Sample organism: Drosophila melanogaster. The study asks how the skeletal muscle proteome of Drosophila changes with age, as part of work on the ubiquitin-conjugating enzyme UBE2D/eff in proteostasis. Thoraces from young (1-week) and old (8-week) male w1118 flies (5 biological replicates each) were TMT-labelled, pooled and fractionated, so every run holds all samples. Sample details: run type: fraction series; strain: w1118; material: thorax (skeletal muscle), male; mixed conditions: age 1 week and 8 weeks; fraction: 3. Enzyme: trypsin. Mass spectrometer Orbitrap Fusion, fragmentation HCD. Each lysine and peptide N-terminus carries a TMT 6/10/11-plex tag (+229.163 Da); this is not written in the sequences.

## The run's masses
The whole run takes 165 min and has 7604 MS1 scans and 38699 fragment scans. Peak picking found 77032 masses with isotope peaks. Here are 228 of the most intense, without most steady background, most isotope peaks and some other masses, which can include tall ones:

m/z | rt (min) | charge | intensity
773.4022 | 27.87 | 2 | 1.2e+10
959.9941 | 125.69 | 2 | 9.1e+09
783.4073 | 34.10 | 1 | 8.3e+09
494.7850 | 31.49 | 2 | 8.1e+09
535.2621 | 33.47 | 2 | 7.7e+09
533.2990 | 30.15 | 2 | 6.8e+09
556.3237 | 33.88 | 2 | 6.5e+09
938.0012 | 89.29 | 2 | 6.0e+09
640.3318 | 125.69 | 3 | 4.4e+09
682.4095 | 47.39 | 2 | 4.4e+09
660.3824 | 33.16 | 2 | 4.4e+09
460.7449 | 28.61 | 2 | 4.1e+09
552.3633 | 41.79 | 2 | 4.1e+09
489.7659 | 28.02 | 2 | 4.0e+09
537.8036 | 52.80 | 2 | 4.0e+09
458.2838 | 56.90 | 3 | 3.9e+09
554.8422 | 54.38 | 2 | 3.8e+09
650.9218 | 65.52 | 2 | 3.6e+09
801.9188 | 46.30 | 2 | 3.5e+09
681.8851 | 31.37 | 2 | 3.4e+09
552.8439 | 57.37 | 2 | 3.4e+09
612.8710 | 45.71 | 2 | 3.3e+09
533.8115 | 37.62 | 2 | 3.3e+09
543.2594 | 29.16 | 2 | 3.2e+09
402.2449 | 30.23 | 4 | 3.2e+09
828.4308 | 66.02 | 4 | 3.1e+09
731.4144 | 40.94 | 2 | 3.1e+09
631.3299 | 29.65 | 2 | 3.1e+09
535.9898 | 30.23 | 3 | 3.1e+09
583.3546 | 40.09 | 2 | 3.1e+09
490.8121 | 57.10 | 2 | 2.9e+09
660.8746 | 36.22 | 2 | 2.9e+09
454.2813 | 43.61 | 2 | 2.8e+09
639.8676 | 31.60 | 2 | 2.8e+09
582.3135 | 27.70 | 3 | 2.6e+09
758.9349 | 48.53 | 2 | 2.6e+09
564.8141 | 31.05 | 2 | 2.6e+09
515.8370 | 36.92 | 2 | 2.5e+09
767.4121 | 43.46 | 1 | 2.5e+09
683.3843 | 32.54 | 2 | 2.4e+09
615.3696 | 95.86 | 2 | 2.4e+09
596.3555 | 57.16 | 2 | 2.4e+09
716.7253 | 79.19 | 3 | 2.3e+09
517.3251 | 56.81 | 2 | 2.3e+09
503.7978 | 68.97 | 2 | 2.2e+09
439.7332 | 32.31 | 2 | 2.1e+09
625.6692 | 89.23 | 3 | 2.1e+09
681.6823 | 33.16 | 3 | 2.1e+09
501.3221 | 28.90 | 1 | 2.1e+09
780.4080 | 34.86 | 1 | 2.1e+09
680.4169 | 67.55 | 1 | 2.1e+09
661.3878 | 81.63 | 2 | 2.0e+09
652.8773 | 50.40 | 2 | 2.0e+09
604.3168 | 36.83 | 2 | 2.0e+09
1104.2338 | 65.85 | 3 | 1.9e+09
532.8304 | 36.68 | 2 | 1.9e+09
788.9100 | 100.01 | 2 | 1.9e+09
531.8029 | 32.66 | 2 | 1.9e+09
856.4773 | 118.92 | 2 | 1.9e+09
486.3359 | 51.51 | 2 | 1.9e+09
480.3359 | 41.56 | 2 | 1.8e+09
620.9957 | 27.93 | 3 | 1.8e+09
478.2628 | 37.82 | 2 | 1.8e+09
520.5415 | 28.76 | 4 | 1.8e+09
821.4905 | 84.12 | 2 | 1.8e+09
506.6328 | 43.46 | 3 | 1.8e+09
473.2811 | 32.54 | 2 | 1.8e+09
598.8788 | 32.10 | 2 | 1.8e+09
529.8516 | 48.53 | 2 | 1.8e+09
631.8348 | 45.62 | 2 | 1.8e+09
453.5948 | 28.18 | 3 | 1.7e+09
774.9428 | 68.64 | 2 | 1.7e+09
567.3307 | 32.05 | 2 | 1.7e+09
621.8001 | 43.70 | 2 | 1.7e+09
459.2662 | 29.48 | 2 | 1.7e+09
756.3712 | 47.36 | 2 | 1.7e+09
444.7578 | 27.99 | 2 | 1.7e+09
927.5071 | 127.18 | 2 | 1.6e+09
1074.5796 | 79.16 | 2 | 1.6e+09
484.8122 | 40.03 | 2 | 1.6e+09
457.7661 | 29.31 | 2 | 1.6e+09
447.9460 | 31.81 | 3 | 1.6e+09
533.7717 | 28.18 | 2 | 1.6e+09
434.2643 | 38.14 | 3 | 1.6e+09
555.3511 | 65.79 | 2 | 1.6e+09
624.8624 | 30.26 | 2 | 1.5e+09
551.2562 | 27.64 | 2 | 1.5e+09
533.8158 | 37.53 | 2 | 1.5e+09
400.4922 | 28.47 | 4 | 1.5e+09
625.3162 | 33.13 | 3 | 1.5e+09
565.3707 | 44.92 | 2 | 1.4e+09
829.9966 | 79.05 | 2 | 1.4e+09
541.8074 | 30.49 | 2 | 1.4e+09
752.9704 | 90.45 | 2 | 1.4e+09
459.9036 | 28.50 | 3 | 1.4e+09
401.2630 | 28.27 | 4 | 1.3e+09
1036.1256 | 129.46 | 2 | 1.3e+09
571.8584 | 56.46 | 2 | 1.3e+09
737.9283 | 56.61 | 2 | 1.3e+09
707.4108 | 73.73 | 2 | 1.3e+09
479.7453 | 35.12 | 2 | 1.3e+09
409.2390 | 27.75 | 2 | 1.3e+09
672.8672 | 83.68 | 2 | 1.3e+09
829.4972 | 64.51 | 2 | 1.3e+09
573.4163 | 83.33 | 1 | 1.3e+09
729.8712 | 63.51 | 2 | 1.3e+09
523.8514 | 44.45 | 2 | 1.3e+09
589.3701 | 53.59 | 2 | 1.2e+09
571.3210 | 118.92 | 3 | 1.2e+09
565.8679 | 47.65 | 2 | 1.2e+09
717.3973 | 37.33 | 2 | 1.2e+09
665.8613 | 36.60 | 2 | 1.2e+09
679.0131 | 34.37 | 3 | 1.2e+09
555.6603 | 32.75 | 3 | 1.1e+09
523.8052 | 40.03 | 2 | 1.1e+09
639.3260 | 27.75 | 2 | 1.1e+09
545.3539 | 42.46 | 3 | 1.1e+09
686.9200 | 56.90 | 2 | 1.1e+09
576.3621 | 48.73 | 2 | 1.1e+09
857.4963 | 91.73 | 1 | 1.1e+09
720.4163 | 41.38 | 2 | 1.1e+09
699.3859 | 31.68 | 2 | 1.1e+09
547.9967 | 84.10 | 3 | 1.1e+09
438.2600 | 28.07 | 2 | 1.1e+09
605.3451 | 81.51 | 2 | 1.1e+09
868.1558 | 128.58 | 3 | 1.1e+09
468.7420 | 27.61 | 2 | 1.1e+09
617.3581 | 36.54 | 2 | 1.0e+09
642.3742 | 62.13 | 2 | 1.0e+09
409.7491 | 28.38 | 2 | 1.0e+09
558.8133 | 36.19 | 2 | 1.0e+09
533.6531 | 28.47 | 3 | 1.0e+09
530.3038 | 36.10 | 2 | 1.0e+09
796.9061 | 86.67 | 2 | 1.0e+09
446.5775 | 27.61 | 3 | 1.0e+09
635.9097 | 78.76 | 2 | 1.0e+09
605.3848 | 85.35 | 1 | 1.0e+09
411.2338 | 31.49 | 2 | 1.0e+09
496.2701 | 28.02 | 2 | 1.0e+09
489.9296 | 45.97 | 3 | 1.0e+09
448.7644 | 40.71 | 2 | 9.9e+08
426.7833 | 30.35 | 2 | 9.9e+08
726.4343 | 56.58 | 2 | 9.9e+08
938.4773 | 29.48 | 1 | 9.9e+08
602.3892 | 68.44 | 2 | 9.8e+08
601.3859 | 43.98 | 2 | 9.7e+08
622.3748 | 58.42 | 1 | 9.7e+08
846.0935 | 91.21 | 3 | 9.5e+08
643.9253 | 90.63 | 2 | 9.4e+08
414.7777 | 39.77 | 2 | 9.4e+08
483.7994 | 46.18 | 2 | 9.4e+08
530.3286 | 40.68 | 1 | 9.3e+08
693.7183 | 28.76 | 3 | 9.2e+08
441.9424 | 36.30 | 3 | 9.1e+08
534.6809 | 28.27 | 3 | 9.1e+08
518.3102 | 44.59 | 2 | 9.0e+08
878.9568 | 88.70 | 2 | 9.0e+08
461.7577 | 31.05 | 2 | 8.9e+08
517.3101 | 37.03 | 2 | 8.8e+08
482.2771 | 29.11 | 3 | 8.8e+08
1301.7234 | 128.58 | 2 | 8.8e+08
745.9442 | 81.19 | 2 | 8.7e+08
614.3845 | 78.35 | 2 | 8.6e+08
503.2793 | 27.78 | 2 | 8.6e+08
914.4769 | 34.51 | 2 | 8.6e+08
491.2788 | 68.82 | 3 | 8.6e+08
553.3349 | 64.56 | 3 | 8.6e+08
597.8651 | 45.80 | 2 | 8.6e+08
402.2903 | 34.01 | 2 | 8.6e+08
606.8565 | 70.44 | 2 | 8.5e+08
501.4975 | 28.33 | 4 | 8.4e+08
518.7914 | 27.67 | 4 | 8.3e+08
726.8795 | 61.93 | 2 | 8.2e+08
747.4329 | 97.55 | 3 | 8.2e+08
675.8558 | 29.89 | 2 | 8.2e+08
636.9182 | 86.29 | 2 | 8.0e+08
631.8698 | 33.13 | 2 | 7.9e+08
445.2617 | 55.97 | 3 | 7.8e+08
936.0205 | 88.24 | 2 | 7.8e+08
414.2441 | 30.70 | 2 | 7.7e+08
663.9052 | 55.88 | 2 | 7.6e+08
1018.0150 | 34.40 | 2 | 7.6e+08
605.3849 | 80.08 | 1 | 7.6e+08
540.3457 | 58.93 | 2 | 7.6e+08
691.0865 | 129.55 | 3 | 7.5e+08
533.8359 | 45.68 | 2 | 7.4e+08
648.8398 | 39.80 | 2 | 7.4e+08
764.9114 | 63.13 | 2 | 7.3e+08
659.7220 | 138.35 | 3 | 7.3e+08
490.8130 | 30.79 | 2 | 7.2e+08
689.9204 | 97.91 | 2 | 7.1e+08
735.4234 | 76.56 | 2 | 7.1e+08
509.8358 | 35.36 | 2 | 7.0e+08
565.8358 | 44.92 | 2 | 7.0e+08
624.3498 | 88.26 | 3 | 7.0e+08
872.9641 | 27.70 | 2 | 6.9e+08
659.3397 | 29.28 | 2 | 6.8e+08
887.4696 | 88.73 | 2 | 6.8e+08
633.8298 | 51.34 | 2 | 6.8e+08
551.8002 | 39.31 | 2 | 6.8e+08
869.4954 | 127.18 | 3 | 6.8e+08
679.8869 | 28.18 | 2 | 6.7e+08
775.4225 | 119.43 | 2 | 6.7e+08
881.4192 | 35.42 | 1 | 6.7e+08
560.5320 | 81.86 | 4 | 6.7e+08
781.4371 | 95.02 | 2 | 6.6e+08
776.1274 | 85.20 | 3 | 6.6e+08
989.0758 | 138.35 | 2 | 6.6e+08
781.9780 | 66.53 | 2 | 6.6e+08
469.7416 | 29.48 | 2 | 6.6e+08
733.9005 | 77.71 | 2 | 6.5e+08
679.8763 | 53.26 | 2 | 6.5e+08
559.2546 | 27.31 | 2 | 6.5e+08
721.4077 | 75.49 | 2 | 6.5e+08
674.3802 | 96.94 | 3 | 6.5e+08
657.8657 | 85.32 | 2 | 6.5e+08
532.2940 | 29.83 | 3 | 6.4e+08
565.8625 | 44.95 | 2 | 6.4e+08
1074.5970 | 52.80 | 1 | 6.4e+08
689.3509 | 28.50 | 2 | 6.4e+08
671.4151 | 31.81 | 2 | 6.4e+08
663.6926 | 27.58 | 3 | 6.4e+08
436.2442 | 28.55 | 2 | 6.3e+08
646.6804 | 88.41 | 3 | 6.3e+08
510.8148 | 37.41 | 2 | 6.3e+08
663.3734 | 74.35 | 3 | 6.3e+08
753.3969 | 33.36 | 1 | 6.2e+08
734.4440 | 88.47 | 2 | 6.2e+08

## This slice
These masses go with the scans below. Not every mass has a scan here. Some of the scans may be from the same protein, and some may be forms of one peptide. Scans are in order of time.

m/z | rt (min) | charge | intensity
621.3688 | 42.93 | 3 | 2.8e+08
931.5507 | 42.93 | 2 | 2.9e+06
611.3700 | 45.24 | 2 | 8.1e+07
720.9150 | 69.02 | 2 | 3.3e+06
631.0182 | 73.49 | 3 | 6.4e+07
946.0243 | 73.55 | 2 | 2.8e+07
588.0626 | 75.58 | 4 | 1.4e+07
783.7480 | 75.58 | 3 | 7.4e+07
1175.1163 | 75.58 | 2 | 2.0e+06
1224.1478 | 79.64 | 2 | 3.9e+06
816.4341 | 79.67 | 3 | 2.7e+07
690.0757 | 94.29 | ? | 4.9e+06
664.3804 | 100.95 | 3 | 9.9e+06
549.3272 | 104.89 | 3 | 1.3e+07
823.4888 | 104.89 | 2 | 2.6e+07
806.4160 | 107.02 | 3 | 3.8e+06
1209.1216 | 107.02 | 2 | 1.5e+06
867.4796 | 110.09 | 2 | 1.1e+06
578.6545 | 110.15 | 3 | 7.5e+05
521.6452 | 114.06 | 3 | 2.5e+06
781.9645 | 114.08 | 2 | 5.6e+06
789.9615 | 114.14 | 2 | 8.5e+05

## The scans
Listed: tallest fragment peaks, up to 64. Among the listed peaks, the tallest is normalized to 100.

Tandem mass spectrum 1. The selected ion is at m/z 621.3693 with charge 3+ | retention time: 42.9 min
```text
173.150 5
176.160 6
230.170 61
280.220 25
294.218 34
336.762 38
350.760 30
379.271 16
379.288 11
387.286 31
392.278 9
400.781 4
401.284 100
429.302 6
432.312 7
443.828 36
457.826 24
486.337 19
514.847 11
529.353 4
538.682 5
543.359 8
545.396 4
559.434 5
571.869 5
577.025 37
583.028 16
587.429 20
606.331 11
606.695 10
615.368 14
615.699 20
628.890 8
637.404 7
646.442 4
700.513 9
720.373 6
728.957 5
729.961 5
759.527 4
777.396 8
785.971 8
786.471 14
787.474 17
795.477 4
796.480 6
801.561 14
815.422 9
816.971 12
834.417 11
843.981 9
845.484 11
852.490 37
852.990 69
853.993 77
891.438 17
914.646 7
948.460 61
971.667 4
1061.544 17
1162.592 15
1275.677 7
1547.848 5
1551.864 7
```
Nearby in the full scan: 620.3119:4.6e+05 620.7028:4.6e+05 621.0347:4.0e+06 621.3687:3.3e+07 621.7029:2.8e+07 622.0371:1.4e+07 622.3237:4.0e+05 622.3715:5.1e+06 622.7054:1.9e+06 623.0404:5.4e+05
Top candidate: KITIGGGGNKDD
Match confidence: 99%
Marked peaks: whole tag = 230.170, b(1)^2 = 294.218, b(2)^2 = 350.760, b(3)-18^2 = 392.278, b(3)^2 = 401.284, b(4)^2 = 457.826, b(5)^2 = 486.337, b(6)^2 = 514.847, b(7)^2 = 543.359, a(1) = 559.434, b(8)^2 = 571.869, b(1) = 587.429, y(3) = 606.331, prec-18^3 = 615.368, prec-17^3 = 615.699, b(9)^2 = 628.890, b(2) = 700.513, y(4) = 720.373, y(5) = 777.396, b(3) = 801.561, y(6) = 834.417, y(7) = 891.438, b(4) = 914.646, y(8) = 948.460, b(5) = 971.667, y(9) = 1061.544, y(10) = 1162.592, y(11) = 1275.677

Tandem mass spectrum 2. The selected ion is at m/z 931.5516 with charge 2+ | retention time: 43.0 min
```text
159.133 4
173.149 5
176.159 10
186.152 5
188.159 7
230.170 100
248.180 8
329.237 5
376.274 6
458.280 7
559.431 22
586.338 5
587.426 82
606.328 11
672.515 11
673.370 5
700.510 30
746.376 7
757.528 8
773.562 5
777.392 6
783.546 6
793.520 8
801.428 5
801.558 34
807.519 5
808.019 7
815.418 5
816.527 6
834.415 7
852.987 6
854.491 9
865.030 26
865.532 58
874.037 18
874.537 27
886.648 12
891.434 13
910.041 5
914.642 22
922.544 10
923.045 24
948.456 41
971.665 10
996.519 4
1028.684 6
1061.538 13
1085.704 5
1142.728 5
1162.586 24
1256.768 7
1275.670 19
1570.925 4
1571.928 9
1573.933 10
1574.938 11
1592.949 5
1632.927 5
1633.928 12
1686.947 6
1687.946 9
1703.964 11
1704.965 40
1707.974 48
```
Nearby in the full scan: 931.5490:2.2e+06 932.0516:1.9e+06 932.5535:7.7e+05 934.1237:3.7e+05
The same neutral mass as scan 1, in a different charge state and at about the same time. Shared peaks include that scan's y(3), y(5), y(6), y(7), y(8), y(9), y(10) and y(11).
Top candidate: KITIGGGGNKDD
Match confidence: 99%
Marked peaks: whole tag = 230.170, a(1) = 559.431, b(1) = 587.426, y(3) = 606.328, a(2) = 672.515, b(2) = 700.510, a(3) = 773.562, y(5) = 777.392, b(3)-18 = 783.546, b(3) = 801.558, b(10)^2 = 807.519, b(10)^2 M+1 = 808.019, y(6) = 834.415, b(11)^2 = 865.030, a(4) = 886.648, y(7) = 891.434, b(4) = 914.642, prec-18^2 = 922.544, y(8) = 948.456, b(5) = 971.665, b(6) = 1028.684, y(9) = 1061.538, b(7) = 1085.704, b(8) = 1142.728, y(10) = 1162.586, b(9) = 1256.768, y(11) = 1275.670

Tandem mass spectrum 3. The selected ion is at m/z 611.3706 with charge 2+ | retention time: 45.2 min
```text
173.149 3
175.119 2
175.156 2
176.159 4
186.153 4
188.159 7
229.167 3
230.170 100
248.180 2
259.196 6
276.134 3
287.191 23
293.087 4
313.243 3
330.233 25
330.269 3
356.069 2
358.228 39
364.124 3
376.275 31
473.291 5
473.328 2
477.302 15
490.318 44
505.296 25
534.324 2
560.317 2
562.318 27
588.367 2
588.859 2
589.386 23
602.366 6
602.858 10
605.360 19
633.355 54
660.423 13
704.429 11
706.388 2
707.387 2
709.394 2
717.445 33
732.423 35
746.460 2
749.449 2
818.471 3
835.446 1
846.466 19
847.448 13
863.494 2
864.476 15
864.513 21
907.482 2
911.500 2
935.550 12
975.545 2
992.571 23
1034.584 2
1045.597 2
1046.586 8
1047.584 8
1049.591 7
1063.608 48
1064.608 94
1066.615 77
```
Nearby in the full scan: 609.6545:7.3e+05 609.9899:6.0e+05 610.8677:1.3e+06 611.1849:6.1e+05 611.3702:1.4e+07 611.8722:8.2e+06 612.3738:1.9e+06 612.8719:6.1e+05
Top candidate: GAFGAVNK
Match confidence: 99%
Marked peaks: whole tag = 230.170, a(1) = 259.196, internal AFG = 276.134, b(1) = 287.191, a(2) = 330.233, b(2) = 358.228, y(1) = 376.275, y(2)-17 = 473.291, a(3) = 477.302, y(2) = 490.318, b(3) = 505.296, a(4) = 534.324, b(4) = 562.318, y(3) = 589.386, prec-18^2 = 602.366, prec-17^2 = 602.858, a(5) = 605.360, b(5) = 633.355, y(4) = 660.423, a(6) = 704.429, y(5) = 717.445, b(6) = 732.423, a(7) = 818.471, b(7) = 846.466, y(6) = 864.513, y(7) = 935.550

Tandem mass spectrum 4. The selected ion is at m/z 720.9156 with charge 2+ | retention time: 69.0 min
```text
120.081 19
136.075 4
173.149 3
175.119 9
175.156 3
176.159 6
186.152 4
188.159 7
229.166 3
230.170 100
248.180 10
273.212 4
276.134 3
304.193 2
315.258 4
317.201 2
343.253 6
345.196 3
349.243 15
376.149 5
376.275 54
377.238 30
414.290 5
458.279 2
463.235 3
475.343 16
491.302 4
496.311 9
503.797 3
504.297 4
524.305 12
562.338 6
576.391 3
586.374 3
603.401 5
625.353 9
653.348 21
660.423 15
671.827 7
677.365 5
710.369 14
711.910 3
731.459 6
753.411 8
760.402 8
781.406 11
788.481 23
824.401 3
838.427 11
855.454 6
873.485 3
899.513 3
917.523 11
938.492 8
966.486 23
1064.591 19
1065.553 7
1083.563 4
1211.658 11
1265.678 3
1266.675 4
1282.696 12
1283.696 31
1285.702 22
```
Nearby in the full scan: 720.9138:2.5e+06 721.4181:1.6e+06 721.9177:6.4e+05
Top candidate: FFEGAGQVK
Match confidence: 99%
Marked peaks: immonium F = 120.081, whole tag = 230.170, a(1) = 349.243, y(1) = 376.275, b(1) = 377.238, y(2) = 475.343, a(2) = 496.311, b(2) = 524.305, y(3)-17 = 586.374, y(3) = 603.401, a(3) = 625.353, b(3) = 653.348, y(4) = 660.423, b(4) = 710.369, prec-18^2 = 711.910, y(5) = 731.459, a(5) = 753.411, b(5) = 781.406, y(6) = 788.481, b(6) = 838.427, y(7)-18 = 899.513, y(7) = 917.523, a(7) = 938.492, b(7) = 966.486, y(8) = 1064.591, b(8) = 1065.553

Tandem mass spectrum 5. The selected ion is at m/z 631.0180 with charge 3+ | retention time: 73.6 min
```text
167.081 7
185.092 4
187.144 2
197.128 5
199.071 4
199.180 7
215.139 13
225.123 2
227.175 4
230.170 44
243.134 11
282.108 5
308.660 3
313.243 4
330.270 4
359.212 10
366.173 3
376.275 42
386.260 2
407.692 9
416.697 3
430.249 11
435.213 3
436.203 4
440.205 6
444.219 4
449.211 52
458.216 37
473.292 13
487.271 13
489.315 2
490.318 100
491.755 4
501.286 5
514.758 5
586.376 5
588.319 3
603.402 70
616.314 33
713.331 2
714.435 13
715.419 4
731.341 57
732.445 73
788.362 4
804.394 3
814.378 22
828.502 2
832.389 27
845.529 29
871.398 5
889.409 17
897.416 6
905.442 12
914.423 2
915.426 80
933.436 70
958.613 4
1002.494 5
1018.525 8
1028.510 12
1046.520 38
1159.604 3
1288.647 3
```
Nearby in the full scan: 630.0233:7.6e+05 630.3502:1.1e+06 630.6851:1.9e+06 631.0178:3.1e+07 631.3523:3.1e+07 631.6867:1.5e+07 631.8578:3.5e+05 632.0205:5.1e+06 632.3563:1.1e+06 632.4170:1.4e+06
Top candidate: EAGEDTTLIELNK
Match confidence: 99%
Marked peaks: internal TL-28 = 187.144, internal TL-18 = 197.128, internal LI-28 = 199.180, internal TL = 215.139, internal IE-18 = 225.123, internal LI = 227.175, whole tag = 230.170, internal IE = 243.134, b(1) = 359.212, y(1) = 376.275, b(2) = 430.249, y(2)-17 = 473.292, b(3) = 487.271, y(2) = 490.318, y(3)-17 = 586.376, a(4) = 588.319, y(3) = 603.402, b(4) = 616.314, b(5)-18 = 713.331, y(4)-18 = 714.435, y(4)-17 = 715.419, b(5) = 731.341, y(4) = 732.445, a(6) = 804.394, b(6)-18 = 814.378, y(5)-17 = 828.502, b(6) = 832.389, y(5) = 845.529, a(7) = 905.442, b(7)-18 = 915.426, b(7) = 933.436, y(6) = 958.613, a(8) = 1018.525, b(8)-18 = 1028.510, b(8) = 1046.520, b(9) = 1159.604, b(10) = 1288.647

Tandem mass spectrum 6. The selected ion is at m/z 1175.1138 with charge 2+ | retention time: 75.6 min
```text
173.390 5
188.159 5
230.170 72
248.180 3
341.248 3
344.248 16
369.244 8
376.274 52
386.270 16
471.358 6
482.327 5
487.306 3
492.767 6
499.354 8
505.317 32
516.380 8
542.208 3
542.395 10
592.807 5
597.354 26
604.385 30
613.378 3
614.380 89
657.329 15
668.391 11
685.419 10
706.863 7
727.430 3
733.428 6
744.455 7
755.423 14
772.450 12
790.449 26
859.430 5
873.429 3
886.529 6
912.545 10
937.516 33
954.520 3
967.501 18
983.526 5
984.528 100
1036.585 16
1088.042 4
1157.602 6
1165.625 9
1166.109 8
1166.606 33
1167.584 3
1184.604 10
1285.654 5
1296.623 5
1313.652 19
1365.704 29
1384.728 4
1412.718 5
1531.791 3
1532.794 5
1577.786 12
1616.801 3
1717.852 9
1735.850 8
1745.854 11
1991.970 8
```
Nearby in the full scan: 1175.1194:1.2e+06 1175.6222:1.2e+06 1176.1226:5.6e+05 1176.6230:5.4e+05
Top candidate: RIDASPDAEEVFGEVEK
Match confidence: 99%
Marked peaks: whole tag = 230.170, y(1) = 376.274, b(1) = 386.270, a(2) = 471.358, b(2)-17 = 482.327, y(2)-18 = 487.306, b(2) = 499.354, y(2) = 505.317, internal PDAEE = 542.208, b(9)^2 = 592.807, b(3)-17 = 597.354, y(3) = 604.385, b(3) = 614.380, b(10)^2 = 657.329, b(4)-17 = 668.391, b(4) = 685.419, b(11)^2 = 706.863, y(4) = 733.428, a(5) = 744.455, b(5)-17 = 755.423, b(5) = 772.450, y(5) = 790.449, y(14)-18^2 = 859.430, b(14)^2 = 873.429, y(6) = 937.516, b(7)-17 = 967.501, b(7) = 984.528, y(7) = 1036.585, y(8) = 1165.625, prec-18^2 = 1166.109, prec-17^2 = 1166.606, b(9)-17 = 1167.584, b(9) = 1184.604, a(10) = 1285.654, b(10)-17 = 1296.623, b(10) = 1313.652, y(10) = 1365.704, a(11) = 1384.728, b(11) = 1412.718, y(12) = 1577.786, b(13) = 1616.801, y(14)-18 = 1717.852, y(14) = 1735.850, b(14) = 1745.854

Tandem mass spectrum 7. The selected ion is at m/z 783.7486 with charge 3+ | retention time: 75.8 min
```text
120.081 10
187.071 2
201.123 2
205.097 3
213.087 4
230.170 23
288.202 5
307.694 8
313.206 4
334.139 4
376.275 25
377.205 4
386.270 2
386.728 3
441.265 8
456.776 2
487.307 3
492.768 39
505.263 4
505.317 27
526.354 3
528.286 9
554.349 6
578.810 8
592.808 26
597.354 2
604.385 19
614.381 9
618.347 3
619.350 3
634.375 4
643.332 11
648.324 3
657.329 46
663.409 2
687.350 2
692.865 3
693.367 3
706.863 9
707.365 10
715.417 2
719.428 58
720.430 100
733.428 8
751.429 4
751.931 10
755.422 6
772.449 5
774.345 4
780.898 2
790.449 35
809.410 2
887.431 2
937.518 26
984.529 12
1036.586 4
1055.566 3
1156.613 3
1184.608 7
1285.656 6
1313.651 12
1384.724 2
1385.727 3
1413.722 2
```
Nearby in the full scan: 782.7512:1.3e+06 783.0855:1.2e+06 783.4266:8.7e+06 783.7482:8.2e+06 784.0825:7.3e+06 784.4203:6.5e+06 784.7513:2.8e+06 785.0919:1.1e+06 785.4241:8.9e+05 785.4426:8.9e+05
The same neutral mass as scan 6, in a different charge state and at about the same time. Recurring here: that scan's b(11)^2, y(1), y(2), y(3), y(4), y(5), y(6) and y(7).
Top candidate: RIDASPDAEEVFGEVEK
Match confidence: 99%
Marked peaks: immonium F = 120.081, internal DA = 187.071, internal FG = 205.097, internal PD = 213.087, whole tag = 230.170, b(3)^2 = 307.694, internal FGE = 334.139, y(1) = 376.275, b(1) = 386.270, b(5)^2 = 386.728, y(2)-18 = 487.307, b(7)^2 = 492.768, y(2) = 505.317, b(8)^2 = 528.286, b(9)^2 = 592.808, b(3)-17 = 597.354, y(3) = 604.385, b(3) = 614.381, b(10)-18^2 = 648.324, b(10)^2 = 657.329, b(11)^2 = 706.863, b(11)^2 M+1 = 707.365, y(4)-18 = 715.417, y(4) = 733.428, b(5)-17 = 755.422, b(5) = 772.449, y(5) = 790.449, y(6) = 937.518, b(7) = 984.529, y(7) = 1036.586, b(8) = 1055.566, a(9) = 1156.613, b(9) = 1184.608, a(10) = 1285.656, b(10) = 1313.651

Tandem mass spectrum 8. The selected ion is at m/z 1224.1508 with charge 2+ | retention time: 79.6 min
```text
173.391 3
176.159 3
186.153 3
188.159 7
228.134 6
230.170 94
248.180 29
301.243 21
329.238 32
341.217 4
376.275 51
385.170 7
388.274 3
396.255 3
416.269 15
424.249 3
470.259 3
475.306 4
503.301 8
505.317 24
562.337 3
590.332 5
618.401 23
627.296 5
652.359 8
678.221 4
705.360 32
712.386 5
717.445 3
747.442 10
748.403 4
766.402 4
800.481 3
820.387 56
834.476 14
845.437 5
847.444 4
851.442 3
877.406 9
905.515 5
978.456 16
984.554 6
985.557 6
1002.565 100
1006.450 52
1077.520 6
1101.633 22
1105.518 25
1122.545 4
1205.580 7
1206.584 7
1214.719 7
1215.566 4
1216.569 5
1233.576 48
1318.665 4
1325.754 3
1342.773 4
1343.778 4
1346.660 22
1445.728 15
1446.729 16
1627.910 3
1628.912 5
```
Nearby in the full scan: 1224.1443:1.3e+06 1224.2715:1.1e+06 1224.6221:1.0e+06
Top candidate: VSSSDDGEVQIVPASELEK
Match confidence: 99%
Marked peaks: internal VQ = 228.134, whole tag = 230.170, a(1) = 301.243, b(1) = 329.238, internal VQI = 341.217, y(1) = 376.275, internal PASE = 385.170, a(2) = 388.274, b(2) = 416.269, internal EVQI = 470.259, a(3) = 475.306, b(3) = 503.301, y(2) = 505.317, a(4) = 562.337, b(4) = 590.332, y(3) = 618.401, internal PASELE = 627.296, b(5) = 705.360, y(4) = 747.442, b(6) = 820.387, y(5) = 834.476, b(7) = 877.406, y(6) = 905.515, a(8) = 978.456, y(7)-18 = 984.554, y(7)-18 M+1 = 985.557, y(7) = 1002.565, b(8) = 1006.450, a(9) = 1077.520, y(8) = 1101.633, b(9) = 1105.518, a(10) = 1205.580, a(10) M+1 = 1206.584, y(9) = 1214.719, b(10)-18 = 1215.566, b(10)-18 M+1 = 1216.569, b(10) = 1233.576, a(11) = 1318.665, y(10)-17 = 1325.754, y(10) = 1342.773, y(10) M+1 = 1343.778, b(11) = 1346.660, b(12) = 1445.728, b(12) M+1 = 1446.729, y(13) = 1627.910, y(13) M+1 = 1628.912

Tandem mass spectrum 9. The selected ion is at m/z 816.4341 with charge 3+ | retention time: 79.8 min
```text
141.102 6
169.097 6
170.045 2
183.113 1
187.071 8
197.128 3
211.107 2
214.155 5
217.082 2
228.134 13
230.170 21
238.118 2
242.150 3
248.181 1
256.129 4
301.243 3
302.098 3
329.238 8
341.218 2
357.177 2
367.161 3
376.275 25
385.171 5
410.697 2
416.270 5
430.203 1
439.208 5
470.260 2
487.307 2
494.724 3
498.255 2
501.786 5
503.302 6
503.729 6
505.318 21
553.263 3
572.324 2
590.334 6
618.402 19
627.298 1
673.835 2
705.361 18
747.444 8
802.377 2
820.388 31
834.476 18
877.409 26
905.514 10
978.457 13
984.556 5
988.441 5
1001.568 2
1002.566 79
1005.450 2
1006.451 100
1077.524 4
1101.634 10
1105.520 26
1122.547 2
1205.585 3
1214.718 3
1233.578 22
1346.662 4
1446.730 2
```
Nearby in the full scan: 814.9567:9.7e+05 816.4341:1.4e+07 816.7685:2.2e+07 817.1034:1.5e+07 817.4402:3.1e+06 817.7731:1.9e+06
The same neutral mass as scan 8, in a different charge state and at about the same time. The peaks in common include that scan's y(2), y(3), y(4), y(5), y(6), y(7), y(8) and y(9).
Top candidate: VSSSDDGEVQIVPASELEK
Match confidence: 99%
Marked peaks: internal PA-28 = 141.102, internal PA = 169.097, internal GE = 187.071, internal VP = 197.128, internal QI-28 = 214.155, internal SE = 217.082, internal VQ = 228.134, whole tag = 230.170, internal PAS-18 = 238.118, internal QI = 242.150, internal PAS = 256.129, a(1) = 301.243, internal DGE = 302.098, b(1) = 329.238, internal VQI = 341.218, internal EVQ = 357.177, y(1) = 376.275, internal PASE = 385.171, b(2) = 416.270, internal EVQI = 470.260, y(2)-18 = 487.307, internal PASEL = 498.255, y(7)^2 = 501.786, b(3) = 503.302, y(2) = 505.318, b(4)-18 = 572.324, b(4) = 590.334, y(3) = 618.402, internal PASELE = 627.298, b(5) = 705.361, y(4) = 747.444, b(6)-18 = 802.377, b(6) = 820.388, y(5) = 834.476, b(7) = 877.409, y(6) = 905.514, a(8) = 978.457, y(7)-18 = 984.556, b(8)-18 = 988.441, y(7) = 1002.566, b(8) = 1006.451, a(9) = 1077.524, y(8) = 1101.634, b(9) = 1105.520, a(10) = 1205.585, y(9) = 1214.718, b(10) = 1233.578, b(11) = 1346.662

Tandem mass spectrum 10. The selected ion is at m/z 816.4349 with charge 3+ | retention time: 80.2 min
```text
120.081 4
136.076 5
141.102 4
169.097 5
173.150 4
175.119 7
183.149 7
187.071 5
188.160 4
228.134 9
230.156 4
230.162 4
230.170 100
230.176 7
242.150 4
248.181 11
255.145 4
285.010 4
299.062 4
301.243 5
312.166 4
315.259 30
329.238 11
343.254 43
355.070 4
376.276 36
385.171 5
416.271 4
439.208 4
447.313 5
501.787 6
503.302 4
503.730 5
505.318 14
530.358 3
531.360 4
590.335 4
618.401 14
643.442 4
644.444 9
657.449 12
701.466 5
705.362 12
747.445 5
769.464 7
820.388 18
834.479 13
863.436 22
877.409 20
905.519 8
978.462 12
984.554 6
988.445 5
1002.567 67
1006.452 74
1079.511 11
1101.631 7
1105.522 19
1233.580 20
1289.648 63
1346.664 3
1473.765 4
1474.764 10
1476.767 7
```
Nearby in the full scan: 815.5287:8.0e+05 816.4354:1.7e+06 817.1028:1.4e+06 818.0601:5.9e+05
The same precursor as scan 9 and at about the same time. The peaks in common include that scan's y(2), y(3), y(4), y(5), y(6), y(7), y(7)^2 and y(8).
Top candidate: VSSSDDGEVQIVPASELEK
Match confidence: 99%
Marked peaks: internal PA-28 = 141.102, internal PA = 169.097, internal GE = 187.071, internal VQ = 228.134, whole tag = 230.170, internal QI = 242.150, a(1) = 301.243, b(1) = 329.238, y(1) = 376.276, internal PASE = 385.171, b(2) = 416.271, y(7)^2 = 501.787, b(3) = 503.302, y(2) = 505.318, b(4) = 590.335, y(3) = 618.401, b(5) = 705.362, y(4) = 747.445, b(6) = 820.388, y(5) = 834.479, b(7) = 877.409, y(6) = 905.519, y(7)-18 = 984.554, b(8)-18 = 988.445, y(7) = 1002.567, b(8) = 1006.452, y(8) = 1101.631, b(9) = 1105.522, b(10) = 1233.580, b(11) = 1346.664
Probable co-eluting peptide: LPITDYSNLGGPR/2 at m/z 816.45, with y(1) = 175.119, b(5) = 769.464, y(8) = 863.436, y(9) = 978.462, y(10) = 1079.511, y(12) = 1289.648

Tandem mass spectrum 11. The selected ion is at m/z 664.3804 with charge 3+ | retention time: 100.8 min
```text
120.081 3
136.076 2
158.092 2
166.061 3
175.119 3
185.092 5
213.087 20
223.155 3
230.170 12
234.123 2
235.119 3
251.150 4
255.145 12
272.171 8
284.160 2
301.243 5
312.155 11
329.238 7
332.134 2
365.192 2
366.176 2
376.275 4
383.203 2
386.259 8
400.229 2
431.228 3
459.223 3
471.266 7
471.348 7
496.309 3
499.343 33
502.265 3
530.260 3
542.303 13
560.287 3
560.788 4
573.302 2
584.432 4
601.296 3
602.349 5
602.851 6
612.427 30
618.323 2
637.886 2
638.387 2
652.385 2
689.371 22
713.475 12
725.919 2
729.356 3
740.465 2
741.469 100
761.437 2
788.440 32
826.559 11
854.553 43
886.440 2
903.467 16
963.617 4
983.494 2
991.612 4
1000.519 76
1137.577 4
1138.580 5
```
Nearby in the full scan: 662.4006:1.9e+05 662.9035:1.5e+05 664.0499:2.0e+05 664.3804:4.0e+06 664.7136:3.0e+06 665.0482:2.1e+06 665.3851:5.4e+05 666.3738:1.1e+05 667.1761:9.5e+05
Top candidate: VGLIELHPDVFAAQPR
Match confidence: 99%
Marked peaks: immonium F = 120.081, y(1)-17 = 158.092, y(1) = 175.119, internal PD-28 = 185.092, internal PD = 213.087, internal LH-28 = 223.155, whole tag = 230.170, internal HP = 235.119, internal LH = 251.150, y(2)-17 = 255.145, y(2) = 272.171, a(1) = 301.243, internal PDV = 312.155, b(1) = 329.238, y(3)-17 = 383.203, b(2) = 386.259, y(3) = 400.229, internal PDVF = 459.223, y(4) = 471.266, a(3) = 471.348, b(7)^2 = 496.309, b(3) = 499.343, internal PDVFA = 530.260, y(5) = 542.303, y(10)-18^2 = 560.287, y(10)-18^2 M+1 = 560.788, a(4) = 584.432, internal PDVFAA = 601.296, b(9)^2 = 602.349, b(9)^2 M+1 = 602.851, b(4) = 612.427, y(6) = 689.371, a(5) = 713.475, b(5) = 741.469, y(7) = 788.440, a(6) = 826.559, b(6) = 854.553, y(8)-17 = 886.440, y(8) = 903.467, a(7) = 963.617, y(9)-17 = 983.494, b(7) = 991.612, y(9) = 1000.519, y(10) = 1137.577, y(10) M+1 = 1138.580

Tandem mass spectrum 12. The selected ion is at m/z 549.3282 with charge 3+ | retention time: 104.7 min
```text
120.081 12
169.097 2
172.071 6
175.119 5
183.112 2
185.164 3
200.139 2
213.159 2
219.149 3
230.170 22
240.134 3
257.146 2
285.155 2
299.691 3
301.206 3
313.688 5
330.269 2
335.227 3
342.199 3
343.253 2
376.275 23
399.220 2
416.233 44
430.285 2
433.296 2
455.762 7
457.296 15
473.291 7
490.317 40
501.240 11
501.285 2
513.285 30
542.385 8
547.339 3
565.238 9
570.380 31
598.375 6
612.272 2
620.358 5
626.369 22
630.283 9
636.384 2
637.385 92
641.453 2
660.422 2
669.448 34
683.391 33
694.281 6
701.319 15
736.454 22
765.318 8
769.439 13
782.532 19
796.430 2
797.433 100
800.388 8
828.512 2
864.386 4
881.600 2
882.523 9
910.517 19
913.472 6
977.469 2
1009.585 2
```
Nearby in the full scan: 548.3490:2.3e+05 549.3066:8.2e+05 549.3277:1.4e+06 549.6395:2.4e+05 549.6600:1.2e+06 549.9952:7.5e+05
Top candidate: ADPLGNLVFNK
Match confidence: 99%
Marked peaks: immonium F = 120.081, internal GN = 172.071, internal LV-28 = 185.164, internal LV = 213.159, whole tag = 230.170, internal LGN = 285.155, b(1) = 301.206, y(1) = 376.275, b(2) = 416.233, y(2)-17 = 473.291, y(2) = 490.317, b(3) = 513.285, a(4) = 598.375, y(3)-17 = 620.358, b(4) = 626.369, y(3) = 637.385, b(5) = 683.391, y(4) = 736.454, a(6) = 769.439, b(6) = 797.433, a(7) = 882.523, b(7) = 910.517, b(8) = 1009.585
Probable co-eluting peptide: LNIVIVAEGAM[+15.9949]DR/3 at m/z 549.31, with y(1) = 175.119, b(2) = 457.296, y(5) = 565.238, b(3) = 570.380, b(4) = 669.448, y(6) = 694.281, y(7) = 765.318, b(5) = 782.532, y(8) = 864.386, b(6) = 881.600, y(9) = 977.469

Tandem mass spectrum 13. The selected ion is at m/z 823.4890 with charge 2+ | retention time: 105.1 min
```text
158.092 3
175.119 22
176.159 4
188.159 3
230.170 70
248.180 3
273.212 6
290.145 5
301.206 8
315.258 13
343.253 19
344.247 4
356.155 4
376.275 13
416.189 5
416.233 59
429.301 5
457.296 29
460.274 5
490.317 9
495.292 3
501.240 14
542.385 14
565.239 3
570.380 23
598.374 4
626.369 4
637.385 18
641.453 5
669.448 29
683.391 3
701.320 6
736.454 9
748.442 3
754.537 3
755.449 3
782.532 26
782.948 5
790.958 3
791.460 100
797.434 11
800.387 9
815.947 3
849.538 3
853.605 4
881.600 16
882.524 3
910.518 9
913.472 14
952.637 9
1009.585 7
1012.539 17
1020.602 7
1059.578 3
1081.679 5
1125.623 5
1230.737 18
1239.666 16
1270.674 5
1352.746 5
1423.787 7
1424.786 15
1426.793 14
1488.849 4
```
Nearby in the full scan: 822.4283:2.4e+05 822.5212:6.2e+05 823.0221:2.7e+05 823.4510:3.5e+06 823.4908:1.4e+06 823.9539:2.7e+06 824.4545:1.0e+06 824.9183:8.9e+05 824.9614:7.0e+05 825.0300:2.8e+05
The same neutral mass as scan 12, in a different charge state and at about the same time. Recurring here: scan 12's b(5), b(6), b(7), b(8), y(1), y(2), y(3) and y(4).
Top candidate: ADPLGNLVFNK
Match confidence: 99%
Marked peaks: whole tag = 230.170, a(1) = 273.212, b(1) = 301.206, y(1) = 376.275, b(2) = 416.233, y(2) = 490.317, internal PLGNL = 495.292, a(4) = 598.374, b(4) = 626.369, y(3) = 637.385, b(5) = 683.391, y(4) = 736.454, b(6) = 797.434, y(5) = 849.538, a(7) = 882.524, b(7) = 910.518, b(8) = 1009.585, y(7) = 1020.602, y(9) = 1230.737
Probable co-eluting peptide: LNIVIVAEGAM[+15.9949]DR/2 at m/z 823.46, with y(1) = 175.119, y(2) = 290.145, b(2) = 457.296, y(5) = 565.239, b(3) = 570.380, b(4) = 669.448, b(5) = 782.532, b(6) = 881.600, b(7) = 952.637, b(8) = 1081.679

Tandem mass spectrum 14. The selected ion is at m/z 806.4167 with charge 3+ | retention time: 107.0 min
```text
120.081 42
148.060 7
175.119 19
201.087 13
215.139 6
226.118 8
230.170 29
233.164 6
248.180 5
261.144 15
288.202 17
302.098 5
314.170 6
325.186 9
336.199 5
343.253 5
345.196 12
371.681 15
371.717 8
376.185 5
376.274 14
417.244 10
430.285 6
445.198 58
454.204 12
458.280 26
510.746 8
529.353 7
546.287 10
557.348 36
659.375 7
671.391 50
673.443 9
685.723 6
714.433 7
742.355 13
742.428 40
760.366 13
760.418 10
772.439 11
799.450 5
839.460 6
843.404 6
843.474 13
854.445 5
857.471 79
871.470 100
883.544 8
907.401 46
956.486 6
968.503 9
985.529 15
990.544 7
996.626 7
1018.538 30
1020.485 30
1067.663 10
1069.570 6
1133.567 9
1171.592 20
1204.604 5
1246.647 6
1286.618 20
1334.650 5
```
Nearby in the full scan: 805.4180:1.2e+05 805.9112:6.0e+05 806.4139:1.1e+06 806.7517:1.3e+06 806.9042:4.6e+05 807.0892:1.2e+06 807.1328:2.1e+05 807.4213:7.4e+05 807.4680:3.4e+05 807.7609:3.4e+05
Top candidate: DLVNAEFLDGEQPTLEEIR
Match confidence: 99%
Marked peaks: immonium F = 120.081, y(1) = 175.119, internal AE = 201.087, internal TL = 215.139, internal QP = 226.118, whole tag = 230.170, y(2) = 288.202, internal DGE = 302.098, b(1) = 345.196, internal FLD = 376.185, y(3) = 417.244, a(2) = 430.285, b(2) = 458.280, a(3) = 529.353, y(4) = 546.287, b(3) = 557.348, y(5) = 659.375, b(4) = 671.391, a(5) = 714.433, b(5) = 742.428, y(6) = 760.418, y(7)-18 = 839.460, a(6) = 843.474, b(6)-17 = 854.445, y(7) = 857.471, b(6) = 871.470, y(8)-17 = 968.503, y(8) = 985.529, a(7) = 990.544, b(7) = 1018.538, y(10) = 1171.592, b(9) = 1246.647, y(11) = 1286.618

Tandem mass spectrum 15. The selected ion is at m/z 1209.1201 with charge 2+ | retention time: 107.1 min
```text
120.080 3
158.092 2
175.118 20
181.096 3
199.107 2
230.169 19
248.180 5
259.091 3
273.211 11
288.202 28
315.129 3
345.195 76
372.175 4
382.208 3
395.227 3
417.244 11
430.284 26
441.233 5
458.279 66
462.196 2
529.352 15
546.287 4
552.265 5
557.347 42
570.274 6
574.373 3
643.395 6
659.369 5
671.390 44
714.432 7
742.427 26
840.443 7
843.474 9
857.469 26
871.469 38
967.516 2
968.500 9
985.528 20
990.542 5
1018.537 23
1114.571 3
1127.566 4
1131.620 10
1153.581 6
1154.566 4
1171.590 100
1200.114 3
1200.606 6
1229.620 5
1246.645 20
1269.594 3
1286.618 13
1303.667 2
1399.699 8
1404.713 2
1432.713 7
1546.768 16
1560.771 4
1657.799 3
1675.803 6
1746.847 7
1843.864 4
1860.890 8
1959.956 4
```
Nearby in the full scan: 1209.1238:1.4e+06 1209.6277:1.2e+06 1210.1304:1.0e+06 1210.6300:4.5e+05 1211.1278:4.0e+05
Same neutral mass as scan 14, in a different charge state and at about the same time. Recurring here: scan 14's y(2), y(3), y(4), y(5), y(7), y(8), y(10) and y(11).
Top candidate: DLVNAEFLDGEQPTLEEIR
Match confidence: 99%
Marked peaks: immonium F = 120.080, y(1)-17 = 158.092, y(1) = 175.118, internal PT-18 = 181.096, internal PT = 199.107, whole tag = 230.169, internal EE = 259.091, y(2) = 288.202, internal NAE = 315.129, b(1) = 345.195, internal LEE = 372.175, y(3) = 417.244, a(2) = 430.284, internal PTLE = 441.233, b(2) = 458.279, internal NAEF = 462.196, a(3) = 529.352, y(4) = 546.287, b(3) = 557.347, internal PTLEE = 570.274, a(4) = 643.395, y(5) = 659.369, b(4) = 671.390, a(5) = 714.432, b(5) = 742.427, y(7)-17 = 840.443, a(6) = 843.474, y(7) = 857.469, b(6) = 871.469, y(8)-18 = 967.516, y(8)-17 = 968.500, y(8) = 985.528, a(7) = 990.542, b(7) = 1018.537, y(9) = 1114.571, b(8) = 1131.620, y(10)-18 = 1153.581, y(10)-17 = 1154.566, y(10) = 1171.590, prec-18^2 = 1200.114, prec-17^2 = 1200.606, b(9)-17 = 1229.620, b(9) = 1246.645, y(11)-17 = 1269.594, y(11) = 1286.618, b(10) = 1303.667, y(12) = 1399.699, a(11) = 1404.713, b(11) = 1432.713, y(13) = 1546.768, b(12) = 1560.771, y(14) = 1675.803, y(15) = 1746.847, y(16)-17 = 1843.864, y(16) = 1860.890, y(17) = 1959.956

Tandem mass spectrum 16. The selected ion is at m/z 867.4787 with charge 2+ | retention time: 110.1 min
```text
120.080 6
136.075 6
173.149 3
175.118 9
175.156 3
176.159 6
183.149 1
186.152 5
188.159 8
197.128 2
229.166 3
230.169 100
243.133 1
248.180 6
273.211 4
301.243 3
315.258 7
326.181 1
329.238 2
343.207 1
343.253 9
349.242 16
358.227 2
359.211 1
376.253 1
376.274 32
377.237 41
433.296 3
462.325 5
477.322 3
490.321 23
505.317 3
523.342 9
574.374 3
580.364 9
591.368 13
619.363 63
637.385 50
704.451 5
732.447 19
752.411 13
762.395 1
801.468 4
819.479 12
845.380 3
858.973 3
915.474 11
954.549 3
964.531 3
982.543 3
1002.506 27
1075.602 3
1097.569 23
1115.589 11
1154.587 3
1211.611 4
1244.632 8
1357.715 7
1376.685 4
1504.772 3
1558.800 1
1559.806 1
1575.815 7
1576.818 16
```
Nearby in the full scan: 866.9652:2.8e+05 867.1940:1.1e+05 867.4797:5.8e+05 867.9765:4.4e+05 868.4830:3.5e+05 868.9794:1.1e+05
Top candidate: FLEISYDGGFK
Match confidence: 99%
Marked peaks: immonium F = 120.080, immonium Y = 136.075, whole tag = 230.169, internal LE = 243.133, a(1) = 349.242, y(1) = 376.274, b(1) = 377.237, a(2) = 462.325, b(2) = 490.321, y(2) = 523.342, y(3) = 580.364, a(3) = 591.368, b(3) = 619.363, y(4) = 637.385, a(4) = 704.451, b(4) = 732.447, y(5) = 752.411, b(5)-18 = 801.468, b(5) = 819.479, y(6) = 915.474, a(6) = 954.549, b(6)-18 = 964.531, b(6) = 982.543, y(7) = 1002.506, b(7) = 1097.569, y(8) = 1115.589, b(8) = 1154.587, b(9) = 1211.611, y(9) = 1244.632, y(10) = 1357.715

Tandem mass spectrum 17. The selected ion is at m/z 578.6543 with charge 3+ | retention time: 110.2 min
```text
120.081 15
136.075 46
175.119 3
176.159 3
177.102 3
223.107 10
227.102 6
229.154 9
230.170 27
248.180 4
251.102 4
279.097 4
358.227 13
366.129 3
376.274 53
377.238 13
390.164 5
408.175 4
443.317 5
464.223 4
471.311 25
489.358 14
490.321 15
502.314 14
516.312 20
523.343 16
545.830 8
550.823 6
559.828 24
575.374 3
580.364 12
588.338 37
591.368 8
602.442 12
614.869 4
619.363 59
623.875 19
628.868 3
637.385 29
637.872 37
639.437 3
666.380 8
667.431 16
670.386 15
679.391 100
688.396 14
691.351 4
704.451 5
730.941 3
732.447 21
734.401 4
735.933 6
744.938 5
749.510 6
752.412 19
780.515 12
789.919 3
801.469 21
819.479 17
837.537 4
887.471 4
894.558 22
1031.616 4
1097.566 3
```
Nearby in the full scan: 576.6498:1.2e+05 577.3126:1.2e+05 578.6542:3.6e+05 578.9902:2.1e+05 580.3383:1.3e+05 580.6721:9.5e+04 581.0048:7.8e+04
The same neutral mass as scan 16, at another charge and at about the same time. The peaks in common include scan 16's b(4), b(5), b(7), y(1), y(2), y(3), y(4) and y(5).
Top candidate: FLEISYDGGFK
Match confidence: 99%
Marked peaks: immonium F = 120.081, immonium Y = 136.075, whole tag = 230.170, internal SYD = 366.129, y(1) = 376.274, b(1) = 377.238, b(2) = 490.321, y(2) = 523.343, y(3) = 580.364, a(3) = 591.368, b(3) = 619.363, y(4) = 637.385, a(4) = 704.451, b(4) = 732.447, y(5)-18 = 734.401, y(5) = 752.412, b(5)-18 = 801.469, b(5) = 819.479, b(7) = 1097.566

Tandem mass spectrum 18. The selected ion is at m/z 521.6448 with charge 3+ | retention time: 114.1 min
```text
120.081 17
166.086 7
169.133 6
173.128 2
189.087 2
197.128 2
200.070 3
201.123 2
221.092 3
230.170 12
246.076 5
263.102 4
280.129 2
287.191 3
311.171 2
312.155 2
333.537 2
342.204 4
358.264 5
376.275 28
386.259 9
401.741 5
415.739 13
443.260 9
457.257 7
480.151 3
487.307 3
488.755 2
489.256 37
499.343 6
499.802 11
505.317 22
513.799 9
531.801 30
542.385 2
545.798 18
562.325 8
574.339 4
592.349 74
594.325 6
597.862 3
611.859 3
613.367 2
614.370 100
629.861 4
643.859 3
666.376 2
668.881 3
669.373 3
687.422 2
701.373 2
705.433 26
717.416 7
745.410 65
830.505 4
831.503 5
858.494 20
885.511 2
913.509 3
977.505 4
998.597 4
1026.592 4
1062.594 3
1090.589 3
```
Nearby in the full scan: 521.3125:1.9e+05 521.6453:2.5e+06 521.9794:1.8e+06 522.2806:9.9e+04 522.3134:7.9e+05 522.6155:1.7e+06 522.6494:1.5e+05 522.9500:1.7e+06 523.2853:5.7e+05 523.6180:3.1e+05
Top candidate: GVIDMIISEK
Match confidence: 99%
Marked peaks: internal IS-28 = 173.128, internal IS = 201.123, whole tag = 230.170, b(1) = 287.191, a(2) = 358.264, y(1) = 376.275, b(2) = 386.259, y(2)-18 = 487.307, b(3) = 499.343, y(2) = 505.317, y(3)-18 = 574.339, y(3) = 592.349, b(4) = 614.370, y(9)-18^2 = 629.861, y(4)-18 = 687.422, y(4) = 705.433, a(5) = 717.416, b(5) = 745.410, b(6) = 858.494

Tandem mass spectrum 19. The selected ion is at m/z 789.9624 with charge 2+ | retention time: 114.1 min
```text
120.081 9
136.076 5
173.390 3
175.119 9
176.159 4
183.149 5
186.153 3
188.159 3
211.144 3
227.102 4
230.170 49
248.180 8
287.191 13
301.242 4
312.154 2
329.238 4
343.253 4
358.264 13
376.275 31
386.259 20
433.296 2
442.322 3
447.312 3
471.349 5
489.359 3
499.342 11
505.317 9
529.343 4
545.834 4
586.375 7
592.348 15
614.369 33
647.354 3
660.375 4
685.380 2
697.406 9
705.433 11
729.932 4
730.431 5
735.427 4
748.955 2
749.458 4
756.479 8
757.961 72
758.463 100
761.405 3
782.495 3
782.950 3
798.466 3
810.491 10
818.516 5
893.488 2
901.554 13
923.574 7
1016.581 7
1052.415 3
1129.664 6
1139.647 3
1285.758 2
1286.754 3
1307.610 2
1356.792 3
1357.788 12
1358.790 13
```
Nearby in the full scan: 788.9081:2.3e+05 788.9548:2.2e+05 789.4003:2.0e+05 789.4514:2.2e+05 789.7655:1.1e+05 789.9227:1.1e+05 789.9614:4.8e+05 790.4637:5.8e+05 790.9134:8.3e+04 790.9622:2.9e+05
Against scan 18, this peptide measures about 16.00 Da heavier. Recurring here: scan 18's b(1), b(2), b(3), b(4), y(1), y(2), y(3) and y(4). Shifted by that mass: scan 18's b(5) to 761.405.
Top candidate: GVIDM[+15.9949]IISEK
Match confidence: 99%
Marked peaks: whole tag = 230.170, b(1) = 287.191, a(2) = 358.264, y(1) = 376.275, b(2) = 386.259, a(3) = 471.349, b(3) = 499.342, y(2) = 505.317, a(4) = 586.375, y(3) = 592.348, b(4) = 614.369, b(5)-64 = 697.406, y(4) = 705.433, prec-64^2 = 757.961, prec-64^2 M+1 = 758.463, b(5) = 761.405, b(6)-64 = 810.491, y(5) = 818.516, y(6)-64 = 901.554, b(7)-64 = 923.574, y(7)-64 = 1016.581, y(8)-64 = 1129.664, b(9)-64 = 1139.647

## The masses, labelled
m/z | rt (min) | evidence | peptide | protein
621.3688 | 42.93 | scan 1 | KITIGGGGNKDD | Endoplasmic reticulum transmembrane protein (Q9W0M4)
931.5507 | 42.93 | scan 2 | KITIGGGGNKDD | Endoplasmic reticulum transmembrane protein (Q9W0M4)
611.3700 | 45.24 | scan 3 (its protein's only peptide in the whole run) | GAFGAVNK | Mkk4 (rests on one peptide)
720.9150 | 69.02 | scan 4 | FFEGAGQVK | IP15841p (Q29QY5)
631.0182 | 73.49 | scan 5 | EAGEDTTLIELNK | Endoplasmic reticulum transmembrane protein (Q9W0M4)
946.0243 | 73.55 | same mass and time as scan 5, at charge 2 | EAGEDTTLIELNK | Endoplasmic reticulum transmembrane protein (Q9W0M4)
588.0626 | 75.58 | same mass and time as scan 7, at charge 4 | RIDASPDAEEVFGEVEK | IP15841p (Q29QY5)
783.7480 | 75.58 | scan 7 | RIDASPDAEEVFGEVEK | IP15841p (Q29QY5)
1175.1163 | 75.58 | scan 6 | RIDASPDAEEVFGEVEK | IP15841p (Q29QY5)
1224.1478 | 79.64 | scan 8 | VSSSDDGEVQIVPASELEK | LP08340p (A9UNH0)
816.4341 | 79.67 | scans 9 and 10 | VSSSDDGEVQIVPASELEK | LP08340p (A9UNH0)
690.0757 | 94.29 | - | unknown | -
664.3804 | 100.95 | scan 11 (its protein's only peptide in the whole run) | VGLIELHPDVFAAQPR | mRpL4 (rests on one peptide)
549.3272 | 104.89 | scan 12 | ADPLGNLVFNK | Scot
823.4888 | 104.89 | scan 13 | ADPLGNLVFNK | Scot
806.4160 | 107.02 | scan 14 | DLVNAEFLDGEQPTLEEIR | Dhit
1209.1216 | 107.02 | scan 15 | DLVNAEFLDGEQPTLEEIR | Dhit
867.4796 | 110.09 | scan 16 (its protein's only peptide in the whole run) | FLEISYDGGFK | sev (rests on one peptide)
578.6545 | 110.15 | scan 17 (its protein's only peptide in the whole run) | FLEISYDGGFK | sev (rests on one peptide)
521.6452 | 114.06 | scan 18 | GVIDMIISEK | Scot
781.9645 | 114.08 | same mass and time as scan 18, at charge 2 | GVIDMIISEK | Scot
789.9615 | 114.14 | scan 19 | GVIDM[+15.9949]IISEK | Scot

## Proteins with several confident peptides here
- Scans 1, 2 and 5: 2 peptides of Endoplasmic reticulum transmembrane protein (Dmel\CG13887, Q9W0M4). These scans cover residues 159-171 and 217-228 of its 228 residues.
- Scans 4, 6 and 7: 2 peptides of IP15841p (Q29QY5). These scans cover residues 132-157 of its 164 residues.
- Scans 12, 13, 18 and 19: 2 peptides of Succinyl-CoA:3-ketoacid-coenzyme A transferase, mitochondrial (Scot, Q9W058). These scans cover residues 209-219 and 460-469 of its 516 residues.